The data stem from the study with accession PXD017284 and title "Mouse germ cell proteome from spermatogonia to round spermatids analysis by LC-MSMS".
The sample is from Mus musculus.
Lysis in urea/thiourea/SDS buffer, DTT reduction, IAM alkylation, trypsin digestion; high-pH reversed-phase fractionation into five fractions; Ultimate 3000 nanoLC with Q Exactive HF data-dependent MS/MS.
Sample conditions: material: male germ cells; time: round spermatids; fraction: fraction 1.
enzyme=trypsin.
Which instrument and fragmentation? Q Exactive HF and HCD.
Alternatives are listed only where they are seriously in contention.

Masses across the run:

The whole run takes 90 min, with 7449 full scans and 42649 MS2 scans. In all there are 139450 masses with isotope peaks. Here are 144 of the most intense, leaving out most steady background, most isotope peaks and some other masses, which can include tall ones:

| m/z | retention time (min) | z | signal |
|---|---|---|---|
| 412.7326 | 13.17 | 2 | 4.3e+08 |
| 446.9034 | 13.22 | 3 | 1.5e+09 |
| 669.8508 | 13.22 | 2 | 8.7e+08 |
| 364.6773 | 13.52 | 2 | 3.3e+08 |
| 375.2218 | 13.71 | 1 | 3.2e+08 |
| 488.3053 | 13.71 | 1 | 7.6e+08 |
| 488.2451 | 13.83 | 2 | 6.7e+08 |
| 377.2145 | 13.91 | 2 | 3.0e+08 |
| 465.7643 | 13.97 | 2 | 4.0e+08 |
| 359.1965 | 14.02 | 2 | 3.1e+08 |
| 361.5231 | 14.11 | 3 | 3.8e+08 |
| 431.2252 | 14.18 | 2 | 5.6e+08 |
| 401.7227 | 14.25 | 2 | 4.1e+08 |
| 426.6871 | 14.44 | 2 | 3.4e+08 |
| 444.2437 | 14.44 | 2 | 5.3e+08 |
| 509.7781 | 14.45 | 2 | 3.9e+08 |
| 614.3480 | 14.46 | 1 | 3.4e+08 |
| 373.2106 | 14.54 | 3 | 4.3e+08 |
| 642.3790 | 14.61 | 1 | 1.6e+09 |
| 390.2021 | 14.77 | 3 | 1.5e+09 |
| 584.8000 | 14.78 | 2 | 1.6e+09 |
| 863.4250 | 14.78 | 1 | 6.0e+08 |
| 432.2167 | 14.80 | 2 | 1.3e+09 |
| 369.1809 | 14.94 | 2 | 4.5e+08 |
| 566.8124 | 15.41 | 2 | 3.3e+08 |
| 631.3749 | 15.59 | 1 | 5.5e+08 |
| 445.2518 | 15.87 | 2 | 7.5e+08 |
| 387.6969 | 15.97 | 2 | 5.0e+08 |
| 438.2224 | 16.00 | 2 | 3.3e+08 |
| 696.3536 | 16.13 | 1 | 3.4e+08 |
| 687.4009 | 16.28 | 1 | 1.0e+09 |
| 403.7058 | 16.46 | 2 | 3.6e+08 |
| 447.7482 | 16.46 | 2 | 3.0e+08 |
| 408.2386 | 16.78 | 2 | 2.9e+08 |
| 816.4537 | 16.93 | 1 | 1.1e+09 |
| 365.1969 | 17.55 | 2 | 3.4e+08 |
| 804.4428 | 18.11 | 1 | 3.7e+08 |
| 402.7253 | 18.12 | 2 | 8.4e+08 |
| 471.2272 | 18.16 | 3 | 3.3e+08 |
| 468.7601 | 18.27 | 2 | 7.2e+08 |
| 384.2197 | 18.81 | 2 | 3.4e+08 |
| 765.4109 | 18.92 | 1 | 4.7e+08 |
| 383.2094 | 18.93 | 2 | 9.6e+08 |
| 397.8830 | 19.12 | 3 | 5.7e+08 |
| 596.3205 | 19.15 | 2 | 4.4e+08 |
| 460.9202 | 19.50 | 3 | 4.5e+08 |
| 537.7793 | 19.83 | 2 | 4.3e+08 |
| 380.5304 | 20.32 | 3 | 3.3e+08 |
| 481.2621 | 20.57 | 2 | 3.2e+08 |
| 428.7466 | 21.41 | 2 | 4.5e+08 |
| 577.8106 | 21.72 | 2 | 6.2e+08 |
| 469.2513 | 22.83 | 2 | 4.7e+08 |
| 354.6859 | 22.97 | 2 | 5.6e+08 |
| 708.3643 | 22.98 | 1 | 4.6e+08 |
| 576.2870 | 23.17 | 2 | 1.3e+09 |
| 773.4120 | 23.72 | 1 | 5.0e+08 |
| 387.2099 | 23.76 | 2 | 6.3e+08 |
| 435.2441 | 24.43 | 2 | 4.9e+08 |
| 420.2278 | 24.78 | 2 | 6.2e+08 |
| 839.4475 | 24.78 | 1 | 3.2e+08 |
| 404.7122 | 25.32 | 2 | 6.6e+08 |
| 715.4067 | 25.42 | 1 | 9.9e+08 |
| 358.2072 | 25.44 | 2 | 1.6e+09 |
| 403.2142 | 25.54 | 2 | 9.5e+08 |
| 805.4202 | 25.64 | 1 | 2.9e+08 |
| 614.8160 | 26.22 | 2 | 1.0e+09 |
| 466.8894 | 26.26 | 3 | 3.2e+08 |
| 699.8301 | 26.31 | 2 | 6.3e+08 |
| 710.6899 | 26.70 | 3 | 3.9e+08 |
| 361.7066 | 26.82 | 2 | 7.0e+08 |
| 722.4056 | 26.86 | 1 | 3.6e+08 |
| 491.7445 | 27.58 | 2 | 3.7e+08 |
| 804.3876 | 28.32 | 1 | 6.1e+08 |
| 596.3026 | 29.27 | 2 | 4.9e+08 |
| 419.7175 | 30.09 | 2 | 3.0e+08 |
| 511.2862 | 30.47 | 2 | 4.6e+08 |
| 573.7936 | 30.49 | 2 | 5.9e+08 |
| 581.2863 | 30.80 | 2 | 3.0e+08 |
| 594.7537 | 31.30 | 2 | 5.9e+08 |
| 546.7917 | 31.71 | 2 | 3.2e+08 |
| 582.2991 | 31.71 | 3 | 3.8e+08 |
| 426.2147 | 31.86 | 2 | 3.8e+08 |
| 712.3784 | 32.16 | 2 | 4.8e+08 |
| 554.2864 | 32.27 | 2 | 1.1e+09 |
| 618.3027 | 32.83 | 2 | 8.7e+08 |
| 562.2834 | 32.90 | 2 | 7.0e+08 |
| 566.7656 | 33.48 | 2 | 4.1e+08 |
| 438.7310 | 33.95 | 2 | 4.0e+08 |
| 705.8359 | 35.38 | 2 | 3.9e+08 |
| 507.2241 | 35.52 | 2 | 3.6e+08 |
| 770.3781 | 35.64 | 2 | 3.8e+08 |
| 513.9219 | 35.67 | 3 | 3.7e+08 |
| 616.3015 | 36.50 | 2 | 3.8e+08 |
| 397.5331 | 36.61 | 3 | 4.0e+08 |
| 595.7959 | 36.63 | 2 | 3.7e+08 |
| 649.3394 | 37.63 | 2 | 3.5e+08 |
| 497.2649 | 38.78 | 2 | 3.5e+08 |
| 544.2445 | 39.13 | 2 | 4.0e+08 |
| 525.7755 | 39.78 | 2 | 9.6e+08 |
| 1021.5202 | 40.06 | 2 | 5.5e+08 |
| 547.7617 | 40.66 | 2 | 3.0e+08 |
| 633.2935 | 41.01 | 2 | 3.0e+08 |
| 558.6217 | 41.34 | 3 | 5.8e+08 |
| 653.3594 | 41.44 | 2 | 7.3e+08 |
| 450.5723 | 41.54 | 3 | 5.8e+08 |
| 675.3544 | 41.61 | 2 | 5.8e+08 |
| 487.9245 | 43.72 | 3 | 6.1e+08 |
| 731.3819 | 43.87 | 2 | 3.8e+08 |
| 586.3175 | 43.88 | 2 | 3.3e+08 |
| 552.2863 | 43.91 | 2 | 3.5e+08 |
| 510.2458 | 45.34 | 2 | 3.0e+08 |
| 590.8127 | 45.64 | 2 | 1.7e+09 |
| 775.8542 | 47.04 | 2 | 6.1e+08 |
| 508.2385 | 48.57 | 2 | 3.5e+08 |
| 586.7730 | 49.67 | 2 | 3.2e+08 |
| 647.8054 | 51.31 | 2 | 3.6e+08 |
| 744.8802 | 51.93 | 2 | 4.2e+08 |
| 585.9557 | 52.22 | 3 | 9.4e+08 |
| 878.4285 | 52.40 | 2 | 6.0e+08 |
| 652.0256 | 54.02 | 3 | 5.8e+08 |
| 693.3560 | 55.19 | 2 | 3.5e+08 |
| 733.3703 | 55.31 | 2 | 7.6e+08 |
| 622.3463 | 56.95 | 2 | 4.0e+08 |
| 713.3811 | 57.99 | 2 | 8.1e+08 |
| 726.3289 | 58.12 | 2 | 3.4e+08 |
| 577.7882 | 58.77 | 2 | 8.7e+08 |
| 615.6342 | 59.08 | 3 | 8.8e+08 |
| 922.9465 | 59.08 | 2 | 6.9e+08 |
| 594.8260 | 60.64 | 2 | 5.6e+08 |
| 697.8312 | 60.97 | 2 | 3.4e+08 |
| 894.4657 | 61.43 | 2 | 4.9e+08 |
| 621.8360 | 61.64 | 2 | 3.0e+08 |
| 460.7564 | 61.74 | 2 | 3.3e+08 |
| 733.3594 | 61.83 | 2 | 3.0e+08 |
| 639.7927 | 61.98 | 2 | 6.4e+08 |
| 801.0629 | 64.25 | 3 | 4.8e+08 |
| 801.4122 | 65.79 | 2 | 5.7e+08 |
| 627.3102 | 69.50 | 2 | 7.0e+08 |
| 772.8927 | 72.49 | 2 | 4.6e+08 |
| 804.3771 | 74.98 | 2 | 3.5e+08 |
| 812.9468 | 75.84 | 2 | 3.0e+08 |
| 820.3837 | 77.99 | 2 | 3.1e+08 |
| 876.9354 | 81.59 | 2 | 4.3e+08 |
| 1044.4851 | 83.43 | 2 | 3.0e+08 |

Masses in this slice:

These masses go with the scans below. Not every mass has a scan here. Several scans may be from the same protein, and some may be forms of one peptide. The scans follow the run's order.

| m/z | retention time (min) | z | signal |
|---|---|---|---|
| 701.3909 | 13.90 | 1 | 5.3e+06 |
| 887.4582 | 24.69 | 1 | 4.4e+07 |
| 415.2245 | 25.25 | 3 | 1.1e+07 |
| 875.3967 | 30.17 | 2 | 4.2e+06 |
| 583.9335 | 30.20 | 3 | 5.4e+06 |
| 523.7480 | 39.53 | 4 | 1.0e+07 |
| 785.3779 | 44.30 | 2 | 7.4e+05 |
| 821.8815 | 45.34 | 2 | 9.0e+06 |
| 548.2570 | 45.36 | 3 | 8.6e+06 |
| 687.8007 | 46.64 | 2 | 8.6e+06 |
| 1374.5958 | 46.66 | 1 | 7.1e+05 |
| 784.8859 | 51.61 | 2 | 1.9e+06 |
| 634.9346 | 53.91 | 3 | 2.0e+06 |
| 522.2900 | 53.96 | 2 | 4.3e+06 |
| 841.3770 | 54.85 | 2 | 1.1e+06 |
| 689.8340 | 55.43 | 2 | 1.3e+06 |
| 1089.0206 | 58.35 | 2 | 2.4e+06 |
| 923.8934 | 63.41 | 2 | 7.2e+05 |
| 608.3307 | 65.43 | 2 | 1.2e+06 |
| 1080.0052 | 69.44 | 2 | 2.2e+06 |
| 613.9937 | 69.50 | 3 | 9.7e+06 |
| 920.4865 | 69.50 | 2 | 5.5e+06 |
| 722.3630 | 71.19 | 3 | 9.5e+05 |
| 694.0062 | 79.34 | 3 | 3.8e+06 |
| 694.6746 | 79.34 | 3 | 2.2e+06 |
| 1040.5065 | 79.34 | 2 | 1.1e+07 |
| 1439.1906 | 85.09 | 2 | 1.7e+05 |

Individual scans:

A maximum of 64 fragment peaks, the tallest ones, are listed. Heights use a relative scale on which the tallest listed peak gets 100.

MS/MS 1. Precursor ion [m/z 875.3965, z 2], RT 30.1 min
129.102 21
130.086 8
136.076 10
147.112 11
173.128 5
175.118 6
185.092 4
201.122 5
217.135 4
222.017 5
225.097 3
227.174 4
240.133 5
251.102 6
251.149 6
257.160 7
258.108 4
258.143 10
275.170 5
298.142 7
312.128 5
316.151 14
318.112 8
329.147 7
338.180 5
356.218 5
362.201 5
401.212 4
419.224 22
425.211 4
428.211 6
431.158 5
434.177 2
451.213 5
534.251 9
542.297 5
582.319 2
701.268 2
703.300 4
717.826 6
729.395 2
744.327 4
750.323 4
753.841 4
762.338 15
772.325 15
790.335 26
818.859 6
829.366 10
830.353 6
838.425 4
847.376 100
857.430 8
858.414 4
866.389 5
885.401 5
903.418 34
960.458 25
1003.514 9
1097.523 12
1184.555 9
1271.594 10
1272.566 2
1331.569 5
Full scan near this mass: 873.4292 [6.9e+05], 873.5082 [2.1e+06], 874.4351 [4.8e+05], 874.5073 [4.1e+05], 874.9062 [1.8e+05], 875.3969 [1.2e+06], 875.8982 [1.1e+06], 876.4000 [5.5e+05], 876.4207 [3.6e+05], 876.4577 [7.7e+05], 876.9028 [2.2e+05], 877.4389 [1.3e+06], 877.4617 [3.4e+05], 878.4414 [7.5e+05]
Assigned peaks: y1 +K = 147.11; y2 +Q = 275.17; y3 +S = 362.20; y4 +G = 419.22; y5 +D = 534.25; y7 +SE = 750.32; y8 +P = 847.38; y9 +L = 960.46; y10 +H = 1097.52; y11 +S = 1184.56; y12 +S = 1271.59; y13++ +Y = 717.83; y15++ +SD = 818.86; b2 +LS = 201.12; b3 +D = 316.15; b7 = 790.34; b8 +L = 903.42; b12 = 1331.57; y1-H2O = 129.10; y1-NH3 = 130.09; y2-H2O = 257.16; y2-NH3 = 258.14; y4-H2O = 401.21; y8-H2O = 829.37; y8-NH3 = 830.35; b3-H2O = 298.14; b7-H2O = 772.33; b8-H2O = 885.40; a2 = 173.13; a7 = 762.34; precursor-H2O++ = 866.39; PS internal = 185.09; SH internal = 225.10; YS internal = 251.10; HL internal = 251.15; SSH internal = 312.13; SHL internal = 338.18; SSHL internal = 425.21; immonium Y = 136.08
Top candidate: LSDYSSHLPSEDGSQK
Conf.: 99%
From: Outer dynein arm-docking complex subunit 4 (Odad4, Q9D4B2)

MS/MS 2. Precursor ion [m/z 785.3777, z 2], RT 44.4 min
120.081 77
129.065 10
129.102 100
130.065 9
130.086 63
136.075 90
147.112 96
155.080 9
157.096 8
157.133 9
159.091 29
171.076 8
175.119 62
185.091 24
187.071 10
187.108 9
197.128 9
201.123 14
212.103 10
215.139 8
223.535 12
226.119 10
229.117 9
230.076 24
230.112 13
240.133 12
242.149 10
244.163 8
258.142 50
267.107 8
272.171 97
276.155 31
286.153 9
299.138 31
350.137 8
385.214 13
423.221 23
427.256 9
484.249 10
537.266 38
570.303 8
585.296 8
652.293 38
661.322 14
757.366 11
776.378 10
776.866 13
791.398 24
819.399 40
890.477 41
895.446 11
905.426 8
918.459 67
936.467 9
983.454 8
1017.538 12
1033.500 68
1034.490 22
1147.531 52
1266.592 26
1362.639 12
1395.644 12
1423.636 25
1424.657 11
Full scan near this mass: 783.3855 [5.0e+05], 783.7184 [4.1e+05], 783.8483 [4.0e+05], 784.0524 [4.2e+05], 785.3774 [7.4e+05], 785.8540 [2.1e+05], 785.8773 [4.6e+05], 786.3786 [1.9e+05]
Assigned peaks: y1 +K = 147.11; y2 +E = 276.16; y3 +F = 423.22; y4 +N = 537.27; y5 +N[Deamidated] = 652.29; b3 +LRD = 385.21; b5 +FE = 661.32; b7 +SA = 819.40; b8 +V = 918.46; b9 +N[Deamidated] = 1033.50; b10 +N = 1147.53; b12 +FE = 1423.64; y1-H2O = 129.10; y1-NH3 = 130.09; y2-H2O = 258.14; a7 = 791.40; a12 = 1395.64; precursor-H2O++ = 776.38; precursor-NH3++ = 776.87; N[Deamidated]N internal = 230.08; immonium F = 120.08
Top candidate: LRDFESAVN[Deamidated]NFEK
Conf.: 98%
From: Outer dynein arm-docking complex subunit 4 (Odad4, Q9D4B2)

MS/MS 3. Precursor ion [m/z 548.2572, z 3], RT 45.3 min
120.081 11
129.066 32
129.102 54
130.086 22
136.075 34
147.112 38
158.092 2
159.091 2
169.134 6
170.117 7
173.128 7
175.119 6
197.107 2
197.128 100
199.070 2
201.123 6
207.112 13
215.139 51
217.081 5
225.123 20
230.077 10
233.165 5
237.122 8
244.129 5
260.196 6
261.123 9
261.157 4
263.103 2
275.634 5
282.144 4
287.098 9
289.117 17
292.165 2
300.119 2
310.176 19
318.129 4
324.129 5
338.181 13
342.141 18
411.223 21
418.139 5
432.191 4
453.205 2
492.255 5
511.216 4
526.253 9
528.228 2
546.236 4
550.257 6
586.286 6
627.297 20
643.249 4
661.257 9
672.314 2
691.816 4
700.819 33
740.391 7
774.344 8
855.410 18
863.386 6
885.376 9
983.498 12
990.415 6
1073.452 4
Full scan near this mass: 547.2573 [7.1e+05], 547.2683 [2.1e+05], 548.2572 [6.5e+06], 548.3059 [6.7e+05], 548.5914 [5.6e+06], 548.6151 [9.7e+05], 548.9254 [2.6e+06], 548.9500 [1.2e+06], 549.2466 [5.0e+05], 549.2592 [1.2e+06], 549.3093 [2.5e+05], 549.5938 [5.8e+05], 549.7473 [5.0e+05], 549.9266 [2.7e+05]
Assigned peaks: y1 +K = 147.11; y2 +Y = 310.18; y3 +T = 411.22; y4 +D = 526.25; y5 +T = 627.30; y6 +I = 740.39; y7 +D = 855.41; y1-H2O = 129.10; y1-NH3 = 130.09; y2-H2O = 292.17; y3-H2O++ = 197.11; b2-NH3 = 225.12; b3-NH3 = 282.14; b4-H2O = 338.18; b5-H2O = 453.21; b6-NH3 = 511.22; GGD internal = 230.08; GGDG internal = 287.10; TDT-H2O internal = 300.12; TDT internal = 318.13; immonium Y = 136.08
Top candidate: QIGGDGMQDITDTYK with an M+1 precursor
Conf.: 90%
From: WHEP-TRS domain-containing protein (F13a1, Q9DBT1)

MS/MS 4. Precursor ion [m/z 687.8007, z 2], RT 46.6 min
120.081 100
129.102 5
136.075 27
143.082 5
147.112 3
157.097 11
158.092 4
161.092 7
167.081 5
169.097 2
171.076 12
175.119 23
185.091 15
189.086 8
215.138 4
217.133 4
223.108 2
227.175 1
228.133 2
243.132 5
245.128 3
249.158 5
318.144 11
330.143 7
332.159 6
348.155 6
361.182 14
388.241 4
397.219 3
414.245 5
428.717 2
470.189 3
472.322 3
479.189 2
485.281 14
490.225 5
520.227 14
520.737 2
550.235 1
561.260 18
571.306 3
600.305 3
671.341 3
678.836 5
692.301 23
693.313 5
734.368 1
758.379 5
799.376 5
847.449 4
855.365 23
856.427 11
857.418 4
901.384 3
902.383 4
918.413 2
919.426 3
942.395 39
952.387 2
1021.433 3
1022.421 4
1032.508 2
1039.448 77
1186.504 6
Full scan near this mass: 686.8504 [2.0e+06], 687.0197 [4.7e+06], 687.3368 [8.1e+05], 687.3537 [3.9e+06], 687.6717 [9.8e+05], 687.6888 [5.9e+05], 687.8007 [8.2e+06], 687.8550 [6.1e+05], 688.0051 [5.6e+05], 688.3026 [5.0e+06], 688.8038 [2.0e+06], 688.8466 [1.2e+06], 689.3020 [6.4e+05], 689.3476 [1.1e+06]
Assigned peaks: y1 +R = 175.12; y3 +GE = 361.18; y4 +E = 490.23; y5 +A = 561.26; y6 +M = 692.30; y7 +Y = 855.37; y8 +S = 942.40; y9 +P = 1039.45; y9++ = 520.23; b2 +ST = 189.09; y1-NH3 = 158.09; y9-H2O = 1021.43; y9-NH3 = 1022.42; b2-H2O = 171.08; b3-H2O = 318.14; a2 = 161.09; PS-CO internal = 157.10; PS-H2O internal = 167.08; PS internal = 185.09; FP-CO internal = 217.13; FP internal = 245.13; PSY-H2O internal = 330.14; FPS internal = 332.16; PSY internal = 348.16; PSYMA internal = 550.24; immonium F = 120.08; immonium Y = 136.08
Top candidate: STFPSYMAEGER
Conf.: 99%
From: Outer dynein arm-docking complex subunit 4 (Odad4, Q9D4B2)

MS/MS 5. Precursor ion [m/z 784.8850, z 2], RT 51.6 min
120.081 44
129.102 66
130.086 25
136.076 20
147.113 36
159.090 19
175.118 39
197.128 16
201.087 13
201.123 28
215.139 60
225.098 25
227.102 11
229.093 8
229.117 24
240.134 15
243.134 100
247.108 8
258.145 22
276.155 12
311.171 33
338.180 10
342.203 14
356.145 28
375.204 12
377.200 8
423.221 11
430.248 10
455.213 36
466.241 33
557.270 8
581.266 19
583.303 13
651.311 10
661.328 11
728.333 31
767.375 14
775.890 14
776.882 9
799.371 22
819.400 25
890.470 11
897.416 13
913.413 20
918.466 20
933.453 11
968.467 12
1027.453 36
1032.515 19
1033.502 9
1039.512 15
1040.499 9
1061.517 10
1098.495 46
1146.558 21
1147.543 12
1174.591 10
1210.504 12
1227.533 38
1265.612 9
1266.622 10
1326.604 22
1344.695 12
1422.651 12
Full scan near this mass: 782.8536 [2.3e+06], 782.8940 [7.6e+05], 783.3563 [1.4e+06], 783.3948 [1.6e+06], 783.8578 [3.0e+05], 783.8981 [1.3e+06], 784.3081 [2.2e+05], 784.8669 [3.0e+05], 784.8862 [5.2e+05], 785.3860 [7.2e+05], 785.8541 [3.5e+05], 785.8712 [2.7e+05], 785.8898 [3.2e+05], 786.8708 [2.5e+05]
Against scan 2, the neutral mass is about 0.99 Da lighter. The peaks in common include that scan's b5, b7, b8, y1, y2 and y3. Moved by the same mass: scan 2's b9 to 1032.52, b10 to 1146.56, b12 to 1422.65, y5 to 651.31.
Assigned peaks: y1 +K = 147.11; y2 +E = 276.16; y3 +F = 423.22; y5 +NN = 651.31; y12++ = 728.33; b5 = 661.33; b7 +SA = 819.40; b8 +V = 918.47; b9 +N = 1032.52; b10 +N = 1146.56; b12 +FE = 1422.65; y1-H2O = 129.10; y1-NH3 = 130.09; y2-H2O = 258.15; a8 = 890.47; precursor-H2O++ = 775.89; immonium F = 120.08
Top candidate: LRDFESAVNNFEK
Conf.: 98%
From: Outer dynein arm-docking complex subunit 4 (Odad4, Q9D4B2)

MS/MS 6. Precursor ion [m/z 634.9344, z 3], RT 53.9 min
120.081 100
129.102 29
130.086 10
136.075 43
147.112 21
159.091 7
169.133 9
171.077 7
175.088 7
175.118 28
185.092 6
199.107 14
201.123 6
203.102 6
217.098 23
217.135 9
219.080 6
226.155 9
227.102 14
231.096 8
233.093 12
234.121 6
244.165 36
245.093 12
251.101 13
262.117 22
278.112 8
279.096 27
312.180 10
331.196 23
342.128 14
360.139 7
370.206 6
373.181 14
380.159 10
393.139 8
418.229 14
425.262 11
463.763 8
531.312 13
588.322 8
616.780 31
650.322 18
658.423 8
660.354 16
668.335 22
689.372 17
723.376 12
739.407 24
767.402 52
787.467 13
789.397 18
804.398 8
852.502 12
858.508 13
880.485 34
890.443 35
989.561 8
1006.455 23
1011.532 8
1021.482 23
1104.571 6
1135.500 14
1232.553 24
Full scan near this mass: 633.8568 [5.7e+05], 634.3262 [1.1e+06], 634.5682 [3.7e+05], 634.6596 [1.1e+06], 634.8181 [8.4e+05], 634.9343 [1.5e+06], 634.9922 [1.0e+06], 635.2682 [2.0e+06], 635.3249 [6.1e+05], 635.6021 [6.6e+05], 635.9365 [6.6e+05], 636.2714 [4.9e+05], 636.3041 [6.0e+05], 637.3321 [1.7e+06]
Assigned peaks: y1 +R = 175.12; y2 +H = 312.18; y3 +L = 425.26; y4 +Y = 588.32; y5 +T = 689.37; y6 +D = 804.40; y8 +DS = 1006.46; y9 +E = 1135.50; y10 +P = 1232.55; y10++ = 616.78; b2 +FN = 262.12; b2-NH3 = 245.09; a2 = 234.12; PED internal = 342.13; NYD internal = 393.14; immonium F = 120.08; immonium Y = 136.08
Top candidate: FNYDMPEDSDTYLHR
Conf.: 99%
From: ATP-dependent RNA helicase DDX39A (Ddx39a, Q8VDW0) (or a close relative)

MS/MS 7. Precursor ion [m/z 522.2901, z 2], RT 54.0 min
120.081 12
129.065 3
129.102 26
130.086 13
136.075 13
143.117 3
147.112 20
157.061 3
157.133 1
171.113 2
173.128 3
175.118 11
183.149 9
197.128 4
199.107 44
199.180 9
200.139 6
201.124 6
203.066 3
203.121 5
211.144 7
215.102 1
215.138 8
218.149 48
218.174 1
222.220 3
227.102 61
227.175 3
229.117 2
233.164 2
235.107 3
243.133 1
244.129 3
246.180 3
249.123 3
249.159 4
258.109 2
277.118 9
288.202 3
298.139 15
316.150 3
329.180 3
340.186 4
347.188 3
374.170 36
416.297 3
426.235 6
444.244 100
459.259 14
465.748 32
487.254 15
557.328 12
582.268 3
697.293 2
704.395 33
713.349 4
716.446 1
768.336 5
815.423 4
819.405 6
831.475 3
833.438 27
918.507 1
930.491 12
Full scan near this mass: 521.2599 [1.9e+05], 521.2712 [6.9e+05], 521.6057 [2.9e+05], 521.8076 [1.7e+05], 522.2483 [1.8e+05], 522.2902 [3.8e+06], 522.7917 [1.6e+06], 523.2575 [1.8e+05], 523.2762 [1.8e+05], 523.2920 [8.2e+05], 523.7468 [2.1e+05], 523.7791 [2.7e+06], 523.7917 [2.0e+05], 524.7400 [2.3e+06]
Assigned peaks: y1 +K = 147.11; y2 +A = 218.15; y3 +E = 347.19; y4 +P = 444.24; y5 +I = 557.33; y6 +F = 704.40; y7 +E = 833.44; y8 +P = 930.49; y8++ = 465.75; b2 +IP = 211.14; b3 +E = 340.19; b4 +F = 487.25; y1-H2O = 129.10; y1-NH3 = 130.09; y2-H2O = 200.14; y2-NH3 = 201.12; y3-H2O = 329.18; y4-H2O = 426.24; y7-H2O = 815.42; a2 = 183.15; a4 = 459.26; PE-CO internal = 199.11; PE internal = 227.10; EF-CO internal = 249.12; EF internal = 277.12; PEA internal = 298.14; PEF internal = 374.17; PEFIPE internal = 713.35; immonium F = 120.08
Top candidate: IPEFIPEAK
Conf.: 99%
From: Cation channel sperm-associated protein subunit gamma 1 (Catsperg1, E9Q355) (or a close relative)

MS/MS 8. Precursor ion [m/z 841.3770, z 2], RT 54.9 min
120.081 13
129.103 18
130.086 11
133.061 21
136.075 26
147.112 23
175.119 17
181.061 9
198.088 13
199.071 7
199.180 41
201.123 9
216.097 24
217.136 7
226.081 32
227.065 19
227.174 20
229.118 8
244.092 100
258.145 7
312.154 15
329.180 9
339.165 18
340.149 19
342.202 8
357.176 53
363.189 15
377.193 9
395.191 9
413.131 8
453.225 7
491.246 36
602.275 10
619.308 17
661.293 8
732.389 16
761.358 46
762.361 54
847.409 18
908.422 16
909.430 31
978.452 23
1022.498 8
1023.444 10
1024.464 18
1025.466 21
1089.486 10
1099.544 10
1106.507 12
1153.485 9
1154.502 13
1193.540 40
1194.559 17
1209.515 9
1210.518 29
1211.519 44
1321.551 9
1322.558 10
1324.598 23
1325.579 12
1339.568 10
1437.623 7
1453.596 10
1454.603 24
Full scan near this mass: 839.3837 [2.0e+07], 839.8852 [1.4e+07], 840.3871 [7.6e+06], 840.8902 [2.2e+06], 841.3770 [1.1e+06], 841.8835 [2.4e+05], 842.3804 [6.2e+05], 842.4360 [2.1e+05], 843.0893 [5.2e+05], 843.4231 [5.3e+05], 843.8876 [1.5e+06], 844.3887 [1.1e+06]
Assigned peaks: y1 +K = 147.11; y3 +SE = 363.19; y5 +GA = 491.25; y6 +Q = 619.31; y7 +L = 732.39; y8 +D = 847.41; y9 +M = 978.45; y10 +Q = 1106.51; y11 +S = 1193.54; y12 +M = 1324.60; b2 +QD = 244.09; b3 +I = 357.18; y1-H2O = 129.10; y1-NH3 = 130.09; y2-H2O = 258.15; y6-NH3 = 602.28; y10-NH3 = 1089.49; b2-H2O = 226.08; b2-NH3 = 227.07; b3-H2O = 339.17; b3-NH3 = 340.15; a2 = 216.10; a3 = 329.18; DI-CO internal = 201.12; DI internal = 229.12
Top candidate: QDIMSQMDLQGASEK with an M+1 precursor
Conf.: 99%
From: Outer dynein arm-docking complex subunit 4 (Odad4, Q9D4B2)

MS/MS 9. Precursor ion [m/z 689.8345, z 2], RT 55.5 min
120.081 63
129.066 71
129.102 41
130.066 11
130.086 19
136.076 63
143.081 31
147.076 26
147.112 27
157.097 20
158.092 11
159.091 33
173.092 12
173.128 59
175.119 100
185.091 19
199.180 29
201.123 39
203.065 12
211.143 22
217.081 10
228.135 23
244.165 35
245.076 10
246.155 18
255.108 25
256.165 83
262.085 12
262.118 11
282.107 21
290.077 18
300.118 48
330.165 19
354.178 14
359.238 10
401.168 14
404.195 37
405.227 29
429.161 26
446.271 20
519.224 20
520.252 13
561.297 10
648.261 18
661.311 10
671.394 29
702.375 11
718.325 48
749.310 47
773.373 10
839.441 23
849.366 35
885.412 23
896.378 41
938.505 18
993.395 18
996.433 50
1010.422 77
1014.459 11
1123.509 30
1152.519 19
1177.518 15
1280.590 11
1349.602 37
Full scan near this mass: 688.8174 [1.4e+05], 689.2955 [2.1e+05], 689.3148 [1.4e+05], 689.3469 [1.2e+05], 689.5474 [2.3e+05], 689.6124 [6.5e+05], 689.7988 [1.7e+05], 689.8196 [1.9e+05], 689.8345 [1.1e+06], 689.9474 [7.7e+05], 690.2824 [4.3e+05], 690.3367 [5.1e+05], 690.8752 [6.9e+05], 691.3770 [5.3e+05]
Assigned peaks: y1 +K = 147.11; y2 +P = 244.17; y3 +C[Carbamidomethyl] = 404.20; y4 +D = 519.22; y5 +E = 648.26; y6 +T = 749.31; y7 +F = 896.38; y8 +N = 1010.42; y9 +I = 1123.51; b2 +AA = 143.08; b3 +L = 256.17; y1-H2O = 129.10; y1-NH3 = 130.09; y8-NH3 = 993.40; immonium F = 120.08
Top candidate: AALINFTEDC[Carbamidomethyl]PK
Conf.: 99%
From: Importin-5 (Ipo5, Q8BKC5)

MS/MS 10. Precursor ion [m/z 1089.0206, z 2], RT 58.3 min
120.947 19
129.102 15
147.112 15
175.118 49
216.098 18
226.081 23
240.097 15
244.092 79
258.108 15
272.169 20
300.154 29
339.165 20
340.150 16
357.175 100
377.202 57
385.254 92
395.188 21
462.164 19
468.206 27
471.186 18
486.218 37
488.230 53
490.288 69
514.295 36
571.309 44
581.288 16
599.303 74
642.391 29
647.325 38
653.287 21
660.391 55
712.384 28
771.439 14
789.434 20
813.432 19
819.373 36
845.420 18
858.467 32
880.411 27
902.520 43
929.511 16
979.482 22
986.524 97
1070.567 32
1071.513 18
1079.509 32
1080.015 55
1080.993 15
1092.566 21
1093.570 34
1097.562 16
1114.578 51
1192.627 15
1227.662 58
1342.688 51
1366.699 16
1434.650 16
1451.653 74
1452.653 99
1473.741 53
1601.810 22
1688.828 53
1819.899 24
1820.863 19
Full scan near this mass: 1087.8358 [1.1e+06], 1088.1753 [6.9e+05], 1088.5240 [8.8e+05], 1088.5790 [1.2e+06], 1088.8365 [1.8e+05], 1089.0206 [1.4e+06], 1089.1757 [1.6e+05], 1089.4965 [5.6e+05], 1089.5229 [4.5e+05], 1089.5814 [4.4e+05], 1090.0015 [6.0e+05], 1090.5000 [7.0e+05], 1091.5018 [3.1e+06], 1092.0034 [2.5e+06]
Assigned peaks: y1 +R = 175.12; y3 +PL = 385.25; y4 +E = 514.30; y5 +K = 642.39; y6 +E = 771.44; y7 +S = 858.47; y8 +A = 929.51; y9 +G = 986.52; y10 +Q = 1114.58; y11 +L = 1227.66; y12 +D = 1342.69; y13 +M = 1473.74; y14 +Q = 1601.81; y15 +S = 1688.83; b2 +QD = 244.09; b3 +I = 357.18; y10-NH3 = 1097.56; b2-H2O = 226.08; b3-H2O = 339.17; b3-NH3 = 340.15; b4-NH3 = 471.19; a2 = 216.10; precursor-H2O++ = 1079.51; precursor-NH3++ = 1080.02; SQMD internal = 462.16
Top candidate: QDIMSQMDLQGASEKEPLR with an M+1 precursor
Conf.: 99%
From: Outer dynein arm-docking complex subunit 4 (Odad4, Q9D4B2)

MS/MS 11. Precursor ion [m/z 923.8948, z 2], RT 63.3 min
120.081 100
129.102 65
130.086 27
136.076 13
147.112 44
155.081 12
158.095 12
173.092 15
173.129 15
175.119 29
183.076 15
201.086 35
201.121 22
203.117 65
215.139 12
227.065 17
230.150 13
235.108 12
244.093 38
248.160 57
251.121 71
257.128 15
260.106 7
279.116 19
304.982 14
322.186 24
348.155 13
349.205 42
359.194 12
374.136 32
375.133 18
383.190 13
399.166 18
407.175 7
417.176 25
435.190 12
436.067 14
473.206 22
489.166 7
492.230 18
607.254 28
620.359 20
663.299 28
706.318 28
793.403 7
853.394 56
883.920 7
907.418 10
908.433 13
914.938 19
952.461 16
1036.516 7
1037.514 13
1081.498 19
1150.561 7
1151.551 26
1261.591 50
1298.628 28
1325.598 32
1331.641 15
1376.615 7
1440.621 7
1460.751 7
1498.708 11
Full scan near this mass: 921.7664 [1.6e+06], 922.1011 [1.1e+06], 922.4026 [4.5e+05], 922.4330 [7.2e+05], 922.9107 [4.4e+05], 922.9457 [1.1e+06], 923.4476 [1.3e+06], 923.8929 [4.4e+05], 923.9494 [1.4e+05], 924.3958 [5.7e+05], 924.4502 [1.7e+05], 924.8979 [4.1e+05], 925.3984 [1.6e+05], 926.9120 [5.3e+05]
Assigned peaks: y1 +K = 147.11; y2 +T = 248.16; y4 +DE = 492.23; y5 +D = 607.25; y6 +V = 706.32; y7 +F = 853.39; y8 +V = 952.46; y9 +E = 1081.50; y11 +PM[Oxidation] = 1325.60; y11++ = 663.30; y12 +D = 1440.62; b2 +FM = 279.12; b3 +Q = 407.18; y1-H2O = 129.10; y1-NH3 = 130.09; y2-H2O = 230.15; y3-H2O = 359.19; y11-CH4SO = 1261.59; y12-CH4SO = 1376.62; a2 = 251.12; PM[Oxidation]E internal = 374.14; MQD internal = 375.13; PM[Oxidation]EV internal = 473.21; DPM[Oxidation]E internal = 489.17; immonium F = 120.08
Top candidate: FMQDPM[Oxidation]EVFVDDETK
Conf.: 99%
From: ATP-dependent RNA helicase DDX39A (Ddx39a, Q8VDW0)
Looks chimeric with: EAFSLFDKDGDGTITTK (2+), giving b2 = 201.09; b3 = 348.16; y3 = 349.21; b4 = 435.19; y6 = 620.36; y11 = 1150.56

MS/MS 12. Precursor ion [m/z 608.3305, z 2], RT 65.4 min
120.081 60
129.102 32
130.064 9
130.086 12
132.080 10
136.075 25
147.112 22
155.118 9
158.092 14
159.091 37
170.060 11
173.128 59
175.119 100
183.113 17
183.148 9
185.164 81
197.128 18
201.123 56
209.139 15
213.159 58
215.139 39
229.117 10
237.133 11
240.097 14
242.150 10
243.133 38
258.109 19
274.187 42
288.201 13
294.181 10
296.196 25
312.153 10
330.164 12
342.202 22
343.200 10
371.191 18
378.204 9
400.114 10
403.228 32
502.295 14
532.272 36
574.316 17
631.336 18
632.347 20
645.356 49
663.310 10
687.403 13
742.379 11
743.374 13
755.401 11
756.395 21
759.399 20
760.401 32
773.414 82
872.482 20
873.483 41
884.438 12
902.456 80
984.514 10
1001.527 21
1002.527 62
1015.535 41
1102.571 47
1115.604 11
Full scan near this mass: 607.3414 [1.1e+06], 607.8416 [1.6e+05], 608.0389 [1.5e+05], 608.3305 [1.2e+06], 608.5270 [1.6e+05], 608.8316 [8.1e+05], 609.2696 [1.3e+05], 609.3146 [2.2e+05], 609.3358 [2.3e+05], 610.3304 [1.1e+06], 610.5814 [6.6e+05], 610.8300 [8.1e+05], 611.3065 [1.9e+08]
Assigned peaks: y1 +R = 175.12; y2 +V = 274.19; y3 +E = 403.23; y4 +E = 532.27; y5 +L = 645.36; y6 +Q = 773.41; y7 +E = 902.46; y8 +L = 1015.54; y9 +S = 1102.57; b2 +LS = 201.12; y1-NH3 = 158.09; y6-H2O = 755.40; y6-H2O++ = 378.20; y7-H2O = 884.44; b2-H2O = 183.11; b3-H2O = 296.20; a2 = 173.13; LE-CO internal = 215.14; EV internal = 229.12; EQ-H2O internal = 240.10; QL internal = 242.15; LE internal = 243.13; EQ internal = 258.11; SLE-H2O internal = 312.15; SLE internal = 330.16; LEQ internal = 371.19
Top candidate: LSLEQLEEVR
Conf.: 99%
From: Phosphorylase b kinase gamma catalytic chain, liver/testis isoform (Phkg2, Q9DB30)
Looks chimeric with: VLELQEVIDR (2+), giving b2 = 213.16; b3 = 342.20; y4 = 502.30; y5 = 631.34; y6 = 759.40; y7 = 872.48; y8 = 1001.53

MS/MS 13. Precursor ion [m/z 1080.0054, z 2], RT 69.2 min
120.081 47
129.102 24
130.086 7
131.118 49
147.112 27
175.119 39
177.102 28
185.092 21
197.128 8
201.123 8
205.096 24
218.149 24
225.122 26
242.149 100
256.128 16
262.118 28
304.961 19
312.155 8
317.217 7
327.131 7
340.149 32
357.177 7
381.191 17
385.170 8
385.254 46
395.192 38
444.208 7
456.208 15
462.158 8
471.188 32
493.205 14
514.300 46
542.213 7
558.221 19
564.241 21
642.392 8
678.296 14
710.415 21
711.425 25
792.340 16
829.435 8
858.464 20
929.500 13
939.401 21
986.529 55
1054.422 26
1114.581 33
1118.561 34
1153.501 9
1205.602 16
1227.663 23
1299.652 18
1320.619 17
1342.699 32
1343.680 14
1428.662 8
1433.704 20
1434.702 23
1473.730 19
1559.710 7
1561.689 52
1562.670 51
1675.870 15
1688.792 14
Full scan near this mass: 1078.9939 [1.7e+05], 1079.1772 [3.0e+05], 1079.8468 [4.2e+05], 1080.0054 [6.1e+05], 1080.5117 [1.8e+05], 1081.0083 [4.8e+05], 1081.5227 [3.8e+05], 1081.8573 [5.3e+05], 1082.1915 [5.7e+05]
Assigned peaks: y1 +R = 175.12; y3 +PL = 385.25; y4 +E = 514.30; y5 +K = 642.39; y7 +SE = 858.46; y8 +A = 929.50; y9 +G = 986.53; y10 +Q = 1114.58; y11 +L = 1227.66; y12 +D = 1342.70; y13 +M = 1473.73; b3 +[Gln->pyro-Glu]-QDI = 340.15; b4 +M = 471.19; b5 +S = 558.22; a3 = 312.16; DLQ internal = 357.18
Top candidate: [Gln->pyro-Glu]-QDIMSQMDLQGASEKEPLR
Conf.: 98%
From: Outer dynein arm-docking complex subunit 4 (Odad4, Q9D4B2)

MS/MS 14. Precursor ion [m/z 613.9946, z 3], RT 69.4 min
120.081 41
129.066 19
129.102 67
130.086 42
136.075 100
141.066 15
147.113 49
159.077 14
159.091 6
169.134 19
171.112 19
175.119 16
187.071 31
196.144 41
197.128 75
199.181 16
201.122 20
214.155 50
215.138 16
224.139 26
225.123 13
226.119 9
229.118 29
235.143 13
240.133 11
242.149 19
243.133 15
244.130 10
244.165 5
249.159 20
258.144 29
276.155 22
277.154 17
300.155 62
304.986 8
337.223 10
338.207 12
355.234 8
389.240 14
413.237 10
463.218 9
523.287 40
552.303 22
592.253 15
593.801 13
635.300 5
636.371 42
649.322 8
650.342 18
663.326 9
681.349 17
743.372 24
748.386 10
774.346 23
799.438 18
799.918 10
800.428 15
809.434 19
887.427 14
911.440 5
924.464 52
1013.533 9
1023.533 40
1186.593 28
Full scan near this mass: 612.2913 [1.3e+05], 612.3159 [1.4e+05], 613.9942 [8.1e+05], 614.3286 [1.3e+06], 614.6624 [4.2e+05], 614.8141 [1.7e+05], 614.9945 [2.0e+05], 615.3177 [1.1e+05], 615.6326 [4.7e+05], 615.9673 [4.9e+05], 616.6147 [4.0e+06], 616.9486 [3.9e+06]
Assigned peaks: y1 +K = 147.11; y2 +E = 276.16; y3 +L = 389.24; y4 +Y = 552.30; y5 +E = 681.35; y6 +K = 809.43; y7 +D = 924.46; y8 +V = 1023.53; y9 +Y = 1186.59; y9++ = 593.80; y10++ +L = 650.34; y12++ +GE = 743.37; y13++ +L = 799.92; b2 +QL = 242.15; b3 +L = 355.23; y1-H2O = 129.10; y1-NH3 = 130.09; y2-H2O = 258.14; y5-H2O = 663.33; b2-H2O = 224.14; b2-NH3 = 225.12; b3-H2O = 337.22; b3-NH3 = 338.21; b5-H2O = 523.29; b6-H2O = 636.37; b7-H2O = 799.44; b9-H2O = 1013.53; a2 = 214.16; GE-CO internal = 159.08; LG internal = 171.11; GE internal = 187.07; EL-CO internal = 215.14; EL internal = 243.13; DK internal = 244.13; LY-CO internal = 249.16; LY internal = 277.15; LGE internal = 300.16; LLGE internal = 413.24; GELY internal = 463.22; immonium Y = 136.08
Top candidate: QLLGELYVDKEYLEK
Conf.: 99%
From: Outer dynein arm-docking complex subunit 4 (Odad4, Q9D4B2)

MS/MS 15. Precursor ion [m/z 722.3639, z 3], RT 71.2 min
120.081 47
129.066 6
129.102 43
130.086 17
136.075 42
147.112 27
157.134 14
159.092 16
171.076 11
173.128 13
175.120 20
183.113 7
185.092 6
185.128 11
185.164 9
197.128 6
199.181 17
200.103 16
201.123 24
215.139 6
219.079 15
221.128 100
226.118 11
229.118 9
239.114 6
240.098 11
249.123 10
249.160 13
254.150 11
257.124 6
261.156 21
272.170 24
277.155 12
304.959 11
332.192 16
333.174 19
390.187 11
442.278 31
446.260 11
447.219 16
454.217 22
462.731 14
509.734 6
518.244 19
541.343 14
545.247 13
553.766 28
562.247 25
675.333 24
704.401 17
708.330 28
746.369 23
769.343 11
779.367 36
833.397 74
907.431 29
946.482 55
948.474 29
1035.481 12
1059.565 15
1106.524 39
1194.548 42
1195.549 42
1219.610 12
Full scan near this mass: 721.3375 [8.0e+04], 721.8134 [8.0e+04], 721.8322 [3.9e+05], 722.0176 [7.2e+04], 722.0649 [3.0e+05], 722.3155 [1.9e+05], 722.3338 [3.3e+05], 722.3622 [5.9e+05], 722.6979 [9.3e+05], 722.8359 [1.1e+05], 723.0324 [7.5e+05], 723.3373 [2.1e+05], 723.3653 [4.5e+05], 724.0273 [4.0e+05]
Assigned peaks: y1 +K = 147.11; y2 +N = 261.16; y3 +A = 332.19; y4 +D = 447.22; y5 +D = 562.25; y6 +L = 675.33; y7 +A = 746.37; y8 +S = 833.40; y9 +I = 946.48; y10 +I = 1059.57; b6 = 708.33; b7 +A = 779.37; b7++ = 390.19; b8 +Q = 907.43; b8++ = 454.22; b9 +Q = 1035.48; b9++ = 518.24; b10 +A = 1106.52; b10++ = 553.77; b11 +I = 1219.61; y1-H2O = 129.10; y1-NH3 = 130.09; b9-NH3++ = 509.73; b10-NH3++ = 545.25; a2 = 185.16; AI-CO internal = 157.13; IS-CO internal = 173.13; IS-H2O internal = 183.11; AI internal = 185.13; AQ internal = 200.10; IS internal = 201.12; LD internal = 229.12; QQ internal = 257.12
Top candidate: LVHNN[Deamidated]EAQQAIISALDDANK
Conf.: 50%
Next best: LVHN[Deamidated]NEAQQAIISALDDANK 45%
Same sequence; the site is what is uncertain.
From: Outer dynein arm-docking complex subunit 4 (Odad4, Q9D4B2)

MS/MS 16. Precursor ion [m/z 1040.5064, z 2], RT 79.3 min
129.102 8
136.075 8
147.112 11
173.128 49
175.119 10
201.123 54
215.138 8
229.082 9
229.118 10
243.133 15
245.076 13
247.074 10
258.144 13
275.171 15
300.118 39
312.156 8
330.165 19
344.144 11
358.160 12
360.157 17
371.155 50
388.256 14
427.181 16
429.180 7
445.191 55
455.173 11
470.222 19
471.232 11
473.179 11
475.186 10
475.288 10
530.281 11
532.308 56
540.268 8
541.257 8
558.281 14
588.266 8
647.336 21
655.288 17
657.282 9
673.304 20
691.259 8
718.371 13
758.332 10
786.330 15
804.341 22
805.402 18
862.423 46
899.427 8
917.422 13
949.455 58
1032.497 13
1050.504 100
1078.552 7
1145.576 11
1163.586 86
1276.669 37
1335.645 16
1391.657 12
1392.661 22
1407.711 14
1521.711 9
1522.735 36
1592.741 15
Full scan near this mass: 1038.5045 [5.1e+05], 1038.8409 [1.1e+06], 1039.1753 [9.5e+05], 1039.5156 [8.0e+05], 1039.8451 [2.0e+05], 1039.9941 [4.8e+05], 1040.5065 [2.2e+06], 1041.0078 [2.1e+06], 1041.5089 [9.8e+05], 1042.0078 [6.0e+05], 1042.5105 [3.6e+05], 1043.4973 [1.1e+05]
Assigned peaks: y1 +K = 147.11; y2 +Q = 275.17; y3 +L = 388.26; y4 +S = 475.29; y5 +G = 532.31; y6 +D = 647.34; y7 +A = 718.37; y8 +S = 805.40; y9 +G = 862.42; y10 +S = 949.46; y11 +T = 1050.50; y12 +L = 1163.59; y13 +L = 1276.67; y14 +M = 1407.71; y15 +D = 1522.74; b2 +SL = 201.12; b3 +E = 330.17; b4 +D = 445.19; b5 +I = 558.28; b6 +D = 673.30; b7 +M = 804.34; b8 +L = 917.42; y1-H2O = 129.10; y2-NH3 = 258.14; y11-H2O = 1032.50; y12-H2O = 1145.58; b3-H2O = 312.16; b4-H2O = 427.18; b5-H2O = 540.27; b6-H2O = 655.29; b7-H2O = 786.33; a2 = 173.13; a5 = 530.28; LT internal = 215.14; DI internal = 229.12; LE internal = 243.13; ED internal = 245.08; DM internal = 247.07; DID internal = 344.14; LED internal = 358.16; IDM internal = 360.16; DIDM internal = 475.19
Top candidate: SLEDIDMLLTSGSADGSLQK
Conf.: 99%
From: Outer dynein arm-docking complex subunit 4 (Odad4, Q9D4B2)

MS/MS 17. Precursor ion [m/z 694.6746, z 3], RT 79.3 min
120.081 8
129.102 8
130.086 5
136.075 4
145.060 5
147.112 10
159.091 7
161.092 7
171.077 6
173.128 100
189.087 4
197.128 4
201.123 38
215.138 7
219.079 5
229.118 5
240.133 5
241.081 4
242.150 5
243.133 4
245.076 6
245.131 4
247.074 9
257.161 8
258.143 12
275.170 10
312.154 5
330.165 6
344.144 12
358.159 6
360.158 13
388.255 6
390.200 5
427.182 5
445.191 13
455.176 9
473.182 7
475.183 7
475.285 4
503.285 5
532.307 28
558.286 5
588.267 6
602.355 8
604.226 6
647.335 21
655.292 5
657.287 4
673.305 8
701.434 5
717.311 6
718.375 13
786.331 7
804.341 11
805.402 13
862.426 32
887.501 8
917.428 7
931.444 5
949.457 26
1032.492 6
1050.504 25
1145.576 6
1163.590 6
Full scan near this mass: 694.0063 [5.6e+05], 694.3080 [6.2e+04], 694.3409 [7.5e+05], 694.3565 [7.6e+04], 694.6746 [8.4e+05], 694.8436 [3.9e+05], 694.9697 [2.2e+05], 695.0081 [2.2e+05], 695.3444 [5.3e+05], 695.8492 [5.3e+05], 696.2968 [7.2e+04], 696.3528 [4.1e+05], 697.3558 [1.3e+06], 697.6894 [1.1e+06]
Assigned peaks: y1 +K = 147.11; y2 +Q = 275.17; y3 +L = 388.26; y4 +S = 475.29; y5 +G = 532.31; y6 +D = 647.34; y7 +A = 718.38; y8 +S = 805.40; y9 +G = 862.43; y10 +S = 949.46; y11 +T = 1050.50; y12 +L = 1163.59; b2 +SL = 201.12; b3 +E = 330.17; b4 +D = 445.19; b6 +ID = 673.31; b7 +M = 804.34; b8 +L = 917.43; y1-H2O = 129.10; y1-NH3 = 130.09; y2-H2O = 257.16; y2-NH3 = 258.14; y10-H2O = 931.44; y11-H2O = 1032.49; y12-H2O = 1145.58; b3-H2O = 312.15; b4-H2O = 427.18; b6-H2O = 655.29; b7-H2O = 786.33; a2 = 173.13; SG internal = 145.06; TS-CO internal = 161.09; TS-H2O internal = 171.08; TS internal = 189.09; LT-H2O internal = 197.13; LT internal = 215.14; DM-CO internal = 219.08; DI internal = 229.12; LQ internal = 242.15; LE internal = 243.13; ED internal = 245.08; ML internal = 245.13; DM internal = 247.07; DID internal = 344.14; LED internal = 358.16; IDM internal = 360.16; DIDM internal = 475.18
Top candidate: SLEDIDMLLTSGSADGSLQK with an M+2 precursor
Conf.: 99%
From: Outer dynein arm-docking complex subunit 4 (Odad4, Q9D4B2)

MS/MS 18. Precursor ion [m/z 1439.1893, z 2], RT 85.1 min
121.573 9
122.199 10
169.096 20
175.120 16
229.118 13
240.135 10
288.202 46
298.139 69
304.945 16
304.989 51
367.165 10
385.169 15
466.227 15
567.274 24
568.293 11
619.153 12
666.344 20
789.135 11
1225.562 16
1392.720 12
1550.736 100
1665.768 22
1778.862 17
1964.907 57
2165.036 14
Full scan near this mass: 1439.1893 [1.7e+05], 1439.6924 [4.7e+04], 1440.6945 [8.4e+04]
Assigned peaks: y1 +R = 175.12; y2 +L = 288.20; y10 = 1225.56; y13 +PLD = 1550.74; y14 +D = 1665.77; y15 +I = 1778.86; y16 +W = 1964.91; y18 +TV = 2165.04; b2 +EV = 229.12; PA internal = 169.10; PAE internal = 298.14; PAES internal = 385.17
Top candidate: EVPAESVTVWIDPLDATQEYTEDLR with an M+1 precursor
Conf.: 90%
From: Golgi-resident adenosine 3',5'-bisphosphate 3'-phosphatase (Bpnt2, Q80V26)

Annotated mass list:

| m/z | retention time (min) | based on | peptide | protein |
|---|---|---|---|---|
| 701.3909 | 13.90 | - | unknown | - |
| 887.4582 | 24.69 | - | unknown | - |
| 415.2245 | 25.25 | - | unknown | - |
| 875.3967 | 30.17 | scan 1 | LSDYSSHLPSEDGSQK | Odad4 |
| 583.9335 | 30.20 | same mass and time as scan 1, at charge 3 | LSDYSSHLPSEDGSQK | Odad4 |
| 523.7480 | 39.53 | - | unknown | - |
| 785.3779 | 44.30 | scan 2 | LRDFESAVN[Deamidated]NFEK | Odad4 |
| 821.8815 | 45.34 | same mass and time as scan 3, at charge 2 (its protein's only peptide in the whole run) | QIGGDGMQDITDTYK with an M+1 precursor | F13a1 (rests on one peptide) |
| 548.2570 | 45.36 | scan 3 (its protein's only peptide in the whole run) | QIGGDGMQDITDTYK with an M+1 precursor | F13a1 (rests on one peptide) |
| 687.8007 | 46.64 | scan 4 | STFPSYMAEGER | Odad4 |
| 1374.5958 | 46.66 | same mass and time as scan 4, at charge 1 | STFPSYMAEGER | Odad4 |
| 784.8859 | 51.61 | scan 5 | LRDFESAVNNFEK | Odad4 |
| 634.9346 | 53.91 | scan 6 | FNYDMPEDSDTYLHR | Ddx39a (or a close relative) |
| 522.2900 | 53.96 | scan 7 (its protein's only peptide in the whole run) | IPEFIPEAK | Catsperg1 (or a close relative) (rests on one peptide) |
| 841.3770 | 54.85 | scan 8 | QDIMSQMDLQGASEK with an M+1 precursor | Odad4 |
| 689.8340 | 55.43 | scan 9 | AALINFTEDC[Carbamidomethyl]PK | Ipo5 |
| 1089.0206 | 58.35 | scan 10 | QDIMSQMDLQGASEKEPLR with an M+1 precursor | Odad4 |
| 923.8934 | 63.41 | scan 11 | FMQDPM[Oxidation]EVFVDDETK | Ddx39a |
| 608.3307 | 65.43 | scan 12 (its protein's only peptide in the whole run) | LSLEQLEEVR | Phkg2 (rests on one peptide) |
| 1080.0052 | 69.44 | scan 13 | [Gln->pyro-Glu]-QDIMSQMDLQGASEKEPLR | Odad4 |
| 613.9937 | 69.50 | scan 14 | QLLGELYVDKEYLEK | Odad4 |
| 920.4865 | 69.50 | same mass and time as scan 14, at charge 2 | QLLGELYVDKEYLEK | Odad4 |
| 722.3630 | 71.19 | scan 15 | LVHNN[Deamidated]EAQQAIISALDDANK (site uncertain) | Odad4 |
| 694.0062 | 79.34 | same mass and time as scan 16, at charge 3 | SLEDIDMLLTSGSADGSLQK | Odad4 |
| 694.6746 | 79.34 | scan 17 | SLEDIDMLLTSGSADGSLQK with an M+2 precursor | Odad4 |
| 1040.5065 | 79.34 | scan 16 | SLEDIDMLLTSGSADGSLQK | Odad4 |
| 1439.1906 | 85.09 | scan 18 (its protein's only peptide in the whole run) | EVPAESVTVWIDPLDATQEYTEDLR with an M+1 precursor | Bpnt2 (rests on one peptide) |

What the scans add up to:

- Scans 1, 2, 4, 5, 8, 10, 13, 14, 15, 16 and 17: 8 peptides of Outer dynein arm-docking complex subunit 4 (Odad4, Q9D4B2). These scans cover residues 9-20, 187-201, 275-294, 448-460, 467-486, 508-526 and 587-602 of its 624 residues.
- Scans 6 and 11: 2 peptides of ATP-dependent RNA helicase DDX39A (Ddx39a, Q8VDW0). These scans cover residues 241-255 and 359-373 of its 427 residues. 1 of the peptides could also come from a close relative.